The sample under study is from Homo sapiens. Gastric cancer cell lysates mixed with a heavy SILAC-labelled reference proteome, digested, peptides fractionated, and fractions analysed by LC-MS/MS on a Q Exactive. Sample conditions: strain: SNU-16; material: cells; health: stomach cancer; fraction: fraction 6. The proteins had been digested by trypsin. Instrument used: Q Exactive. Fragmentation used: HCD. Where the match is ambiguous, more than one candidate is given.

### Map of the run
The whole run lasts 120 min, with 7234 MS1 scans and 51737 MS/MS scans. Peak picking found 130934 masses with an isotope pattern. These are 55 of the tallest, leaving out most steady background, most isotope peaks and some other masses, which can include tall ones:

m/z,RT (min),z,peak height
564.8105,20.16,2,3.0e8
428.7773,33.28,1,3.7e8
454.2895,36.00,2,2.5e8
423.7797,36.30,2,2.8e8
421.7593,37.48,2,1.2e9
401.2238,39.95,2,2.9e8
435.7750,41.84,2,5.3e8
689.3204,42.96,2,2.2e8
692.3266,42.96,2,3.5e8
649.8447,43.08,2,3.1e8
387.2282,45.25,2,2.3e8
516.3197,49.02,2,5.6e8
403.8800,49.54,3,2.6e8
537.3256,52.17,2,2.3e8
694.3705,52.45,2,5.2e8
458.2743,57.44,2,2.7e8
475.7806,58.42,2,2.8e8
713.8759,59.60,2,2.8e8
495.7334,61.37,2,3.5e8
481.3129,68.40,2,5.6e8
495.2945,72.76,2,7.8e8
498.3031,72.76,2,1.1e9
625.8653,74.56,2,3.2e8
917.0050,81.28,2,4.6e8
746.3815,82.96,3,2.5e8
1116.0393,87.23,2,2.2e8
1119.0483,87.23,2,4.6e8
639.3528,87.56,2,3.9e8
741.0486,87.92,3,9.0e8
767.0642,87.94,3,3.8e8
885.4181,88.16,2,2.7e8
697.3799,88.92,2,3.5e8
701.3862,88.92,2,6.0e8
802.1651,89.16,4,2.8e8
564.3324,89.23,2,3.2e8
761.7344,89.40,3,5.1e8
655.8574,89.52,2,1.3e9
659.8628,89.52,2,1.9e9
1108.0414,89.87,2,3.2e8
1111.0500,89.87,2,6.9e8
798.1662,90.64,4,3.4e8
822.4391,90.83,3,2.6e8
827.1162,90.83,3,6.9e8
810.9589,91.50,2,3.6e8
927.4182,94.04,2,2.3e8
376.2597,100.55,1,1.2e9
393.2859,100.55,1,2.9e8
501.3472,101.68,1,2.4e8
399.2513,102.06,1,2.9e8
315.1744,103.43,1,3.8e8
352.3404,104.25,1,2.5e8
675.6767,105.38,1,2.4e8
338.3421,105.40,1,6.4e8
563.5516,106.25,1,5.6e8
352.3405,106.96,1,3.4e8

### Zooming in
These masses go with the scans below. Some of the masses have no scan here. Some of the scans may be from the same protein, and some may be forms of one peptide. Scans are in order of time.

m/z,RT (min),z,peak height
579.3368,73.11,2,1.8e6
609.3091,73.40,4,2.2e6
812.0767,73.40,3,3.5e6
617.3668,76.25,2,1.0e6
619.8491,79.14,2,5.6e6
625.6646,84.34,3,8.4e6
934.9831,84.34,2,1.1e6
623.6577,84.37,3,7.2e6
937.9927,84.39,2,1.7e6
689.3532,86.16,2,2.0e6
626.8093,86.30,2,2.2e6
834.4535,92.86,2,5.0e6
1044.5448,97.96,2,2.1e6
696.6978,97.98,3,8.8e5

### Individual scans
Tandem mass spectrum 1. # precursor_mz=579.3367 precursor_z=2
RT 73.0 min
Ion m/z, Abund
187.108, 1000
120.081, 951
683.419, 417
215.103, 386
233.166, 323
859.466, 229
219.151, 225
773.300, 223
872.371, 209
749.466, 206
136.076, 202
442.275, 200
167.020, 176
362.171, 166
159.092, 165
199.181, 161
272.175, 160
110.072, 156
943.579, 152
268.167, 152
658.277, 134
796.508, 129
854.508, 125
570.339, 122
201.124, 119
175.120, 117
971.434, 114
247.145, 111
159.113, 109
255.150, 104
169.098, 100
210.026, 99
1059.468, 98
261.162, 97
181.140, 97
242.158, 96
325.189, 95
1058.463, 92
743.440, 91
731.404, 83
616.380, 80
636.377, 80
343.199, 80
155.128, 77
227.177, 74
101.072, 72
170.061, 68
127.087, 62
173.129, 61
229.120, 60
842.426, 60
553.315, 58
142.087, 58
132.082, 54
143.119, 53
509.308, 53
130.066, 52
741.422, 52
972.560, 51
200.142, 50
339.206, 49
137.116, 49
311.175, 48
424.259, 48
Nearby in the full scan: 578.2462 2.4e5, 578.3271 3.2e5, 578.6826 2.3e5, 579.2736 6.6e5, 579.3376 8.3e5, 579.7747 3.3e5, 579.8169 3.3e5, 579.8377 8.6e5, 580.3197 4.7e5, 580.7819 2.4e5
Candidate: DVFIIQTVSK[+8.0142] [almost certain, 99%]
Ion assignments: 101.072 imm. Q; 120.081 imm. F; 137.116 y(1)-H2O; 155.128 y(1); 173.129 internal TV-CO; 187.108 a(2); 199.181 internal II-CO; 201.124 internal TV; 215.103 b(2); 219.151 internal VF-CO; 227.177 internal II; 233.166 internal FI-CO; 242.158 y(2); 247.145 internal VF; 261.162 internal FI; 325.189 internal IQT-H2O; 343.199 internal IQT; 362.171 b(3); 424.259 y(4)-H2O; 442.275 y(4); 553.315 y(5)-NH3; 570.339 y(5); 683.419 y(6); 796.508 y(7); 943.579 y(8)

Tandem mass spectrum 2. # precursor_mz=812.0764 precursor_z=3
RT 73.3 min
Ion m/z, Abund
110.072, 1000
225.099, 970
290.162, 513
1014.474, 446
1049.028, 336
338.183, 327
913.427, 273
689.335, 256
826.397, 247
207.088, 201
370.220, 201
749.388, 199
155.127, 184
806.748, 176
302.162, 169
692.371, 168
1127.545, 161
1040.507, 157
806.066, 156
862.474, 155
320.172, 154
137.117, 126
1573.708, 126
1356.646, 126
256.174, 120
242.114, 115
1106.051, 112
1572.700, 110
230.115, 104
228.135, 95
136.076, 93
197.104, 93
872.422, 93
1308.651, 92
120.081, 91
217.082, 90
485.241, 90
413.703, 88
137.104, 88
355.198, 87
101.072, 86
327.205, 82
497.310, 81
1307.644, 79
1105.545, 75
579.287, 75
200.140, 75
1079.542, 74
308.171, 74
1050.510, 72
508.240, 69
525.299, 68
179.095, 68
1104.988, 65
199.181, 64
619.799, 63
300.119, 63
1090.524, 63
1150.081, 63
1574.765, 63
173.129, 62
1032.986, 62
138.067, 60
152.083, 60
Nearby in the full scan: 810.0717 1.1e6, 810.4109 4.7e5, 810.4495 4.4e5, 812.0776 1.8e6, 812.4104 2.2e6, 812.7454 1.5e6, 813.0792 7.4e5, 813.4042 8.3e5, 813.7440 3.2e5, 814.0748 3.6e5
Candidate: HSLPSGLGLSETQITSHGFDNTK[+8.0142] [almost certain, 99%]
Ion assignments: 101.072 imm. Q; 110.072 imm. H; 120.081 imm. F; 137.117 y(1)-H2O; 155.127 y(1); 197.104 a(2); 207.088 b(2)-H2O; 217.082 internal SE; 225.099 b(2); 228.135 internal GLG; 230.115 internal TQ; 242.114 internal PSG; 256.174 y(2); 320.172 b(3)-H2O; 338.183 b(3); 355.198 internal LPSG; 370.220 y(3); 413.703 y(7)²⁺; 485.241 y(4); 525.299 internal PSGLGL; 579.287 b(6); 619.799 y(11)-NH3²⁺; 689.335 y(6); 692.371 b(7); 749.388 b(8); 806.066 parent-H2O³⁺; 826.397 y(7); 862.474 b(9); 913.427 y(8); 1014.474 y(9); 1032.986 b(20)²⁺; 1040.507 y(20)-NH3²⁺; 1049.028 y(20)²⁺; 1105.545 y(21)²⁺; 1106.051 y(21)²⁺ M+1; 1127.545 y(10); 1307.644 b(13); 1308.651 b(13) M+1; 1356.646 y(12)

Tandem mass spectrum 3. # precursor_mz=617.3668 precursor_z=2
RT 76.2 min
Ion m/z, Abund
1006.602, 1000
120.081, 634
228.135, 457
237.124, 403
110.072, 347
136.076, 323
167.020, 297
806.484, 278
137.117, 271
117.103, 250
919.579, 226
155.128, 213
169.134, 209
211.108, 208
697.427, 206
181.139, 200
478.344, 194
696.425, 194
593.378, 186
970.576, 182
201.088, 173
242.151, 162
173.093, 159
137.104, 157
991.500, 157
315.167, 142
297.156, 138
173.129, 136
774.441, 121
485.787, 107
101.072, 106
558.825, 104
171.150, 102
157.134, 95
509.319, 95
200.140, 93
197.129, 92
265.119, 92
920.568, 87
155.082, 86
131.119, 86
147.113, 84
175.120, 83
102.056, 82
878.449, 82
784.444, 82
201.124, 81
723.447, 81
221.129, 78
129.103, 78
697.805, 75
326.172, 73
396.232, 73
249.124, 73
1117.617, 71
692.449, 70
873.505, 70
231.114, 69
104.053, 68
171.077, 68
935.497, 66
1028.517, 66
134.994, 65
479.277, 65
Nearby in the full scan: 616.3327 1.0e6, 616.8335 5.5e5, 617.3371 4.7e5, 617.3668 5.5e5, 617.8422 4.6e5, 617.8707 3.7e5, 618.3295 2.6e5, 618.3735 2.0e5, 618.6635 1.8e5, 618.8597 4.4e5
Candidate: VQSLNVDAIIR[+6.0201] [almost certain, 99%]
Ion assignments: 101.072 imm. Q; 181.139 y(1); 200.140 a(2); 211.108 b(2)-NH3; 228.135 b(2); 297.156 b(3)-H2O; 315.167 b(3); 478.344 y(4); 558.825 y(10)-H2O²⁺; 593.378 y(5); 692.449 y(6); 806.484 y(7); 919.579 y(8); 1006.602 y(9); 1117.617 y(10)-NH3

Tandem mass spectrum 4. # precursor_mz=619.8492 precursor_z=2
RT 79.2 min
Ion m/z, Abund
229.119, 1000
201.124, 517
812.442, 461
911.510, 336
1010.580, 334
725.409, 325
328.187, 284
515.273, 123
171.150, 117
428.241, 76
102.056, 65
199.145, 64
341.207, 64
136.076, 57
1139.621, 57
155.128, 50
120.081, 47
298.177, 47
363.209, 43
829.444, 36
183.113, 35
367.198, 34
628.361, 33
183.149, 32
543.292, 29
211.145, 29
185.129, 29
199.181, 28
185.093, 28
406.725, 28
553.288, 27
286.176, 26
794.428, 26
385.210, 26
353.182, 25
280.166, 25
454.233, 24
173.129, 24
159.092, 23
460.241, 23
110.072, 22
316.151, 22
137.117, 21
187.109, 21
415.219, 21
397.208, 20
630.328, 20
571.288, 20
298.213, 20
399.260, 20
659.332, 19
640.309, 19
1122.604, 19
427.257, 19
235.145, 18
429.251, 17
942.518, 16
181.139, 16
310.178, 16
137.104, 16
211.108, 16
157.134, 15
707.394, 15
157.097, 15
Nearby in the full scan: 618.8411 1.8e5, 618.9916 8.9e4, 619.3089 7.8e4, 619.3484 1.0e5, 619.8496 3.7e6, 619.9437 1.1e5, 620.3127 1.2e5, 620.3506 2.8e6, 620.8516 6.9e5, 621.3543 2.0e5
Candidate: VEVVSPLSSWK[+8.0142] [almost certain, 99%]
Ion assignments: 102.056 imm. E; 137.117 y(1)-H2O; 155.128 y(1); 157.097 internal SP-CO; 159.092 imm. W; 171.150 internal VV-CO; 183.149 internal PL-CO; 185.093 internal SP; 187.109 internal VS; 199.145 internal VV; 201.124 a(2); 211.108 b(2)-H2O; 211.145 internal PL; 229.119 b(2); 280.166 internal SPL-H2O; 286.176 internal VVS; 298.177 internal SPL; 310.178 b(3)-H2O; 328.187 b(3); 341.207 y(2); 363.209 y(6)²⁺; 385.210 internal SPLS; 399.260 a(4); 406.725 y(7)²⁺; 415.219 internal EVVS; 427.257 b(4); 428.241 y(3); 515.273 y(4); 571.288 internal PLSSW; 628.361 y(5); 707.394 y(6)-H2O; 725.409 y(6); 794.428 y(7)-H2O; 812.442 y(7); 911.510 y(8); 1010.580 y(9); 1122.604 y(10)-NH3; 1139.621 y(10)

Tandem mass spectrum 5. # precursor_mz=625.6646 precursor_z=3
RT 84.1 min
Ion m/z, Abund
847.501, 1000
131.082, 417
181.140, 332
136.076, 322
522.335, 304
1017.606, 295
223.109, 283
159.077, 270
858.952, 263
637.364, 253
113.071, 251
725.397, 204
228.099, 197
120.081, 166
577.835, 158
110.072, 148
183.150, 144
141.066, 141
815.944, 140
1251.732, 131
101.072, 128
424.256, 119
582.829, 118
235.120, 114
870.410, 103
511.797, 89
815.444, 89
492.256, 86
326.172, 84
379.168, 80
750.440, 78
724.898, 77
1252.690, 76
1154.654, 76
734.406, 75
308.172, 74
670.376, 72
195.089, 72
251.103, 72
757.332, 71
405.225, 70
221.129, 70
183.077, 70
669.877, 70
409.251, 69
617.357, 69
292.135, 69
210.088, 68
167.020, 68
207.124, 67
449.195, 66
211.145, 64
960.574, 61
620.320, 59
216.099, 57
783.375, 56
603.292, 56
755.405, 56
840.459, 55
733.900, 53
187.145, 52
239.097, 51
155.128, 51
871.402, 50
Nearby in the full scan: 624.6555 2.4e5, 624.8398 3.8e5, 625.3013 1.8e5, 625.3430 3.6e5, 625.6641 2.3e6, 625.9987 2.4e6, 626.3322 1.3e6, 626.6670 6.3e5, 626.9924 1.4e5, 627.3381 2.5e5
Candidate: GTSYQSPHGIPIDLLDR[+6.0201] [almost certain, 99%]
Ion assignments: 101.072 imm. Q; 110.072 imm. H; 131.082 a(2); 136.076 imm. Y; 141.066 b(2)-H2O; 159.077 b(2); 181.140 y(1); 183.150 internal IP-CO; 195.089 internal HG; 207.124 internal PH-CO; 211.145 internal IP; 216.099 internal QS; 223.109 internal SY-CO; 228.099 b(3)-H2O; 235.120 internal PH; 251.103 internal SY; 308.172 internal HGI; 326.172 internal PID; 405.225 internal PHGI; 409.251 y(3); 424.256 y(7)²⁺; 449.195 b(9)-H2O²⁺; 522.335 y(4); 577.835 y(10)²⁺; 617.357 y(11)-H2O²⁺; 637.364 y(5); 669.877 y(12)²⁺; 670.376 y(12)²⁺ M+1; 724.898 y(13)-H2O²⁺; 725.397 y(13)-NH3²⁺; 733.900 y(13)²⁺; 734.406 y(13)²⁺ M+1; 750.440 y(6); 815.444 y(14)²⁺; 815.944 y(14)²⁺ M+1; 847.501 y(7); 858.952 y(15)²⁺; 960.574 y(8); 1017.606 y(9); 1154.654 y(10); 1251.732 y(11)

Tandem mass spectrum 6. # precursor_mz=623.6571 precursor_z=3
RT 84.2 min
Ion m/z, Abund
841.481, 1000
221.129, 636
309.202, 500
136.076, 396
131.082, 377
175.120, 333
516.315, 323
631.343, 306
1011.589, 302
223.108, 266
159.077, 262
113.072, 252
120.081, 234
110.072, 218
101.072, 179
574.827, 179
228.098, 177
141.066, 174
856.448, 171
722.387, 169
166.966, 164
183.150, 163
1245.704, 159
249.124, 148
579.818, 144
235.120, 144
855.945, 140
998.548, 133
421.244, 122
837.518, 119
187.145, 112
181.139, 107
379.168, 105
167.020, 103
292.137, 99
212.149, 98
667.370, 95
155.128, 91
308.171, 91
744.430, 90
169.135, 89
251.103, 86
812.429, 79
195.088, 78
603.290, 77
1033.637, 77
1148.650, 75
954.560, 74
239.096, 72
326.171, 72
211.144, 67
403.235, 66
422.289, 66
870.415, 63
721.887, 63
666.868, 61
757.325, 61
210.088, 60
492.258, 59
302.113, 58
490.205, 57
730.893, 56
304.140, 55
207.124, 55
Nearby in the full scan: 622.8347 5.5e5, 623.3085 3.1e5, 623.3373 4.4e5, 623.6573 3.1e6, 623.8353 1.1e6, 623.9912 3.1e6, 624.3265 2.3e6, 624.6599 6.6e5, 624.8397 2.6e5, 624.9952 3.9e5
Relative to scan 5, this peptide measures about 6.02 Da lighter. The peaks in common include scan 5's b(2). Moved by the same mass: that scan's y(1) to 175.120, y(3) to 403.235, y(4) to 516.315, y(5) to 631.343, y(6) to 744.430.
Candidate: GTSYQSPHGIPIDLLDR [almost certain, 99%]
Ion assignments: 101.072 imm. Q; 110.072 imm. H; 131.082 a(2); 136.076 imm. Y; 141.066 b(2)-H2O; 159.077 b(2); 175.120 y(1); 183.150 internal IP-CO; 195.088 internal HG; 207.124 internal PH-CO; 211.144 internal IP; 223.108 internal SY-CO; 228.098 b(3)-H2O; 235.120 internal PH; 251.103 internal SY; 308.171 internal HGI; 326.171 internal PID; 403.235 y(3); 421.244 y(7)²⁺; 516.315 y(4); 574.827 y(10)²⁺; 631.343 y(5); 666.868 y(12)²⁺; 667.370 internal PIDLLD; 721.887 y(13)-H2O²⁺; 722.387 y(13)-NH3²⁺; 730.893 y(13)²⁺; 744.430 y(6); 812.429 y(14)²⁺; 841.481 y(7); 855.945 y(15)²⁺; 856.448 y(15)²⁺ M+1; 954.560 y(8); 1011.589 y(9); 1148.650 y(10); 1245.704 y(11)

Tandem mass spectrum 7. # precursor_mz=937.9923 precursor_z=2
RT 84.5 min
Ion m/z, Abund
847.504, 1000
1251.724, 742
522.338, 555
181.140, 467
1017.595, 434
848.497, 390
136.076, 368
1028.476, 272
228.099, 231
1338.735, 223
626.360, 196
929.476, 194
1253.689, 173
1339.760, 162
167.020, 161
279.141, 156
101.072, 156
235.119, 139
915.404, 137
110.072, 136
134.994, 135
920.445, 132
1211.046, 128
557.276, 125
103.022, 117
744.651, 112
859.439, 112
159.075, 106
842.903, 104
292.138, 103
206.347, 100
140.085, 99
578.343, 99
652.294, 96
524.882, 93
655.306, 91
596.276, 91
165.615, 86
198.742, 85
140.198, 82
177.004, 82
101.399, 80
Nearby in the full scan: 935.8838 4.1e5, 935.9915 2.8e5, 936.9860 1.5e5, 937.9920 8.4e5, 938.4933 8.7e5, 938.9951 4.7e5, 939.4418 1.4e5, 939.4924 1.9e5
Same neutral mass as scan 5, at another charge and at about the same time. Recurring here: scan 5's b(2), y(1), y(4), y(7), y(9) and y(11).
Candidate: GTSYQSPHGIPIDLLDR[+6.0201] [almost certain, 99%]
Ion assignments: 101.072 imm. Q; 110.072 imm. H; 136.076 imm. Y; 159.075 b(2); 181.140 y(1); 228.099 b(3)-H2O; 235.119 internal PH; 279.141 y(2)-NH3; 522.338 y(4); 626.360 y(11)²⁺; 847.504 y(7); 915.404 b(9); 929.476 parent-NH3²⁺; 1017.595 y(9); 1028.476 b(10); 1251.724 y(11); 1338.735 y(12)

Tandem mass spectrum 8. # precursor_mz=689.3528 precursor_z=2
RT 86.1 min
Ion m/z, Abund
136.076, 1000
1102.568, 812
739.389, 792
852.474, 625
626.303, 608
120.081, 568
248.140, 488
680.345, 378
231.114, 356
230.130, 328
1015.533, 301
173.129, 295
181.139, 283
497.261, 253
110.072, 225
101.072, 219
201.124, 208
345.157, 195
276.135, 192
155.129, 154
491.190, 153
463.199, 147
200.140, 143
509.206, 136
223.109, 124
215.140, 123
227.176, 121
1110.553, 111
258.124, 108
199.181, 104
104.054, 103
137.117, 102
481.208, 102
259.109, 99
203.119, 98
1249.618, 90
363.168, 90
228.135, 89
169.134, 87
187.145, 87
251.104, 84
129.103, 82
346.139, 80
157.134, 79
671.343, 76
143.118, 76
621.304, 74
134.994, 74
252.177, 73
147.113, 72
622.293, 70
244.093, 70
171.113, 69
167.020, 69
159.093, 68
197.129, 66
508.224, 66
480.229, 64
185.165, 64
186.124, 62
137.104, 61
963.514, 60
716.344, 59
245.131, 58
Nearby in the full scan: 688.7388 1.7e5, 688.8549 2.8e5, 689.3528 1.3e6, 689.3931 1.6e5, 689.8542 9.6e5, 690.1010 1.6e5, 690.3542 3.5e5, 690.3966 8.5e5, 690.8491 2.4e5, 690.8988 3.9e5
Candidate: QFSYLIENMAR[+6.0201] [almost certain, 99%]
Ion assignments: 101.072 a(1); 104.054 imm. M; 120.081 imm. F; 136.076 imm. Y; 181.139 y(1); 199.181 internal LI-CO; 223.109 internal SY-CO; 227.176 internal LI; 244.093 internal EN; 248.140 a(2); 251.104 internal SY; 252.177 y(2); 258.124 b(2)-H2O; 259.109 b(2)-NH3; 276.135 b(2); 345.157 b(3)-H2O; 346.139 b(3)-NH3; 363.168 b(3); 497.261 y(4); 508.224 b(4)-H2O; 509.206 b(4)-NH3; 621.304 b(5)-H2O; 622.293 b(5)-NH3; 626.303 y(5); 680.345 parent-H2O²⁺; 739.389 y(6); 852.474 y(7); 1015.533 y(8); 1102.568 y(9)

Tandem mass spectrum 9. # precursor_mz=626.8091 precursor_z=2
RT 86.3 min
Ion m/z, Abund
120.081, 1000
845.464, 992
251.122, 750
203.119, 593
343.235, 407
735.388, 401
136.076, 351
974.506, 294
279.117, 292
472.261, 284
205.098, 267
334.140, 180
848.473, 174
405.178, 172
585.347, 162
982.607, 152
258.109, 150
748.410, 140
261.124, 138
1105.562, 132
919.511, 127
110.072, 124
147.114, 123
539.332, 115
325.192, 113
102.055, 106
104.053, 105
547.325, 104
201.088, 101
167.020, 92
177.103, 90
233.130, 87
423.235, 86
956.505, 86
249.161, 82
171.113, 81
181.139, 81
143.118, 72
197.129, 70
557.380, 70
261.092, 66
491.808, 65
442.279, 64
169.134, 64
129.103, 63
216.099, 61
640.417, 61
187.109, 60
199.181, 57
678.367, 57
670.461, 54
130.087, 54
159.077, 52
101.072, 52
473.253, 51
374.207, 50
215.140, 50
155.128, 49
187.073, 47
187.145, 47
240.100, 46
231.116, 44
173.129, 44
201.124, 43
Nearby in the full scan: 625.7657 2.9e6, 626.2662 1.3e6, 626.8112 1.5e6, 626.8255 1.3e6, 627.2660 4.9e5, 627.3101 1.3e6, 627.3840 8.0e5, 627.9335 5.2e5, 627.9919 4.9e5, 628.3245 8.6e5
Candidate: FMEPYIFGSR[+6.0201] [almost certain, 99%]
Ion assignments: 102.055 imm. E; 104.053 imm. M; 120.081 imm. F; 136.076 imm. Y; 177.103 internal FG-CO; 181.139 y(1); 205.098 internal FG; 233.130 internal PY-CO; 251.122 a(2); 261.092 internal ME; 261.124 internal PY; 279.117 b(2); 325.192 y(3); 374.207 internal PYI; 423.235 y(7)²⁺; 472.261 y(4); 585.347 y(5); 748.410 y(6); 845.464 y(7); 974.506 y(8)

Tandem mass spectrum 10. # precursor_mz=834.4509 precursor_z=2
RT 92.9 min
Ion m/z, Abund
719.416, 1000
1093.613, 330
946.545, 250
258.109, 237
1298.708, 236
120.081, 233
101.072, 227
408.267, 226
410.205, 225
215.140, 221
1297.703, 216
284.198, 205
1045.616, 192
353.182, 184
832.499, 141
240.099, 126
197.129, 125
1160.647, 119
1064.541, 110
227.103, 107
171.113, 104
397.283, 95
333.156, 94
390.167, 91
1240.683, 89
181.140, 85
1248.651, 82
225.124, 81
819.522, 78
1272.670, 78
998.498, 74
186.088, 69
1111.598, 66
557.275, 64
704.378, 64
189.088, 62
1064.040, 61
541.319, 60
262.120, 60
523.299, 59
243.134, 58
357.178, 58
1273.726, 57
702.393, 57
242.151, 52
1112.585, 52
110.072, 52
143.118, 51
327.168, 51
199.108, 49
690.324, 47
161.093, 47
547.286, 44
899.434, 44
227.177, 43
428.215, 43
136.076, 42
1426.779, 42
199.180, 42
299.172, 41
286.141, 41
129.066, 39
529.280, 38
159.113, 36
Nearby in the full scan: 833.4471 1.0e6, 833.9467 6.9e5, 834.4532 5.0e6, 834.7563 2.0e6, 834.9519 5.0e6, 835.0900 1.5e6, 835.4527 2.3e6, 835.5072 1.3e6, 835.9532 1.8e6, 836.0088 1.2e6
Candidate: EIQGFFNIPVDNLR[+6.0201] [almost certain, 99%]
Ion assignments: 101.072 imm. Q; 120.081 imm. F; 181.140 y(1); 186.088 internal QG; 197.129 internal PV; 215.140 a(2); 225.124 b(2)-H2O; 242.151 internal IQ; 243.134 b(2); 262.120 internal FN; 299.172 internal IQG; 333.156 internal QGF; 353.182 b(3)-H2O; 408.267 y(3); 410.205 b(4)-H2O; 428.215 b(4); 523.299 y(4); 557.275 b(5)-H2O; 702.393 y(6)-NH3; 704.378 y(12)-H2O²⁺; 719.416 y(6); 832.499 y(7); 946.545 y(8); 1093.613 y(9); 1240.683 y(10); 1297.703 y(11); 1298.708 y(11) M+1

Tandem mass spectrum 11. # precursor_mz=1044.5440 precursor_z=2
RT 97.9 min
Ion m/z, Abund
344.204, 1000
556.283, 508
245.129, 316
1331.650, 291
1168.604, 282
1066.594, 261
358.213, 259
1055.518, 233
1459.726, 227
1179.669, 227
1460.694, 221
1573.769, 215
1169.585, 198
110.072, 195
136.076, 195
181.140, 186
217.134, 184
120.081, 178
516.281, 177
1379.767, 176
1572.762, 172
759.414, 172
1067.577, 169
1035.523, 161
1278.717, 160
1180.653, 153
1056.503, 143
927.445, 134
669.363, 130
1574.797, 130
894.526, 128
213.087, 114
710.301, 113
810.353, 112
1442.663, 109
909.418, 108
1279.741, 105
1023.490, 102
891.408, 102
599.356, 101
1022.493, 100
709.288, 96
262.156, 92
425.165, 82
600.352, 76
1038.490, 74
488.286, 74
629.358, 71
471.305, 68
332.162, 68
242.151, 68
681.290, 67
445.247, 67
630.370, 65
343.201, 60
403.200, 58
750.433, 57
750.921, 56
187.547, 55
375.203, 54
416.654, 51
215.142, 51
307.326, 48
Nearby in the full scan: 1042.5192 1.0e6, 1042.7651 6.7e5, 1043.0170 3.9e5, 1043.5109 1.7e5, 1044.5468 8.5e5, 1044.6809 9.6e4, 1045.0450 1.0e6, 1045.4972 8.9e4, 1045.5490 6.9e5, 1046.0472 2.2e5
Candidate: ASPFLLQYIQEEIPDYR[+6.0201] [almost certain, 99%]
Ion assignments: 120.081 imm. F; 136.076 imm. Y; 181.140 y(1); 213.087 internal PD; 217.134 internal PF-CO; 242.151 internal LQ; 245.129 internal PF; 332.162 internal SPF; 344.204 y(2); 358.213 internal PFL; 375.203 a(4); 403.200 b(4); 445.247 internal SPFL; 488.286 a(5); 516.281 b(5); 556.283 y(4); 599.356 internal PFLLQ; 629.358 b(6); 669.363 y(5); 927.445 y(7); 1035.523 parent-H2O²⁺; 1038.490 y(8)-NH3; 1055.518 y(8); 1168.604 y(9); 1331.650 y(10); 1442.663 y(11)-NH3; 1459.726 y(11)

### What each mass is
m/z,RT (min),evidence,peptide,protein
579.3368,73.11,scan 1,DVFIIQTVSK[+8.0142],PRPSAP2
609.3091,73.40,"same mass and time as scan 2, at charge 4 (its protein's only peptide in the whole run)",HSLPSGLGLSETQITSHGFDNTK[+8.0142],ARFIP1 (rests on one peptide)
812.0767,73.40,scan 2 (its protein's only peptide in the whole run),HSLPSGLGLSETQITSHGFDNTK[+8.0142],ARFIP1 (rests on one peptide)
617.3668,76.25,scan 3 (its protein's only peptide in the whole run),VQSLNVDAIIR[+6.0201],XAB2 (rests on one peptide)
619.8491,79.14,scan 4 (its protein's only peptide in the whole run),VEVVSPLSSWK[+8.0142],PIGU (rests on one peptide)
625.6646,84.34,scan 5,GTSYQSPHGIPIDLLDR[+6.0201],RUVBL2
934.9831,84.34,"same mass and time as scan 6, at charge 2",GTSYQSPHGIPIDLLDR,RUVBL2
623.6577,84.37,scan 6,GTSYQSPHGIPIDLLDR,RUVBL2
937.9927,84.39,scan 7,GTSYQSPHGIPIDLLDR[+6.0201],RUVBL2
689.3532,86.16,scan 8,QFSYLIENMAR[+6.0201],MRPS2
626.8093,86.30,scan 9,FMEPYIFGSR[+6.0201],MRPS2
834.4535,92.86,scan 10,EIQGFFNIPVDNLR[+6.0201],PRPSAP2
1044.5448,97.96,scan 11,ASPFLLQYIQEEIPDYR[+6.0201],PRPSAP2
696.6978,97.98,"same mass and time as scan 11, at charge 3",ASPFLLQYIQEEIPDYR[+6.0201],PRPSAP2

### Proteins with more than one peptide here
- Scans 1, 10 and 11: 3 peptides of Phosphoribosyl pyrophosphate synthase-associated protein 2 (PRPSAP2, O60256). These scans cover residues 71-80 and 151-181 of its 369 residues.
- Scans 8 and 9: 2 peptides of Small ribosomal subunit protein uS2m (MRPS2, Q9Y399). These scans cover residues 101-110 and 150-160 of its 296 residues.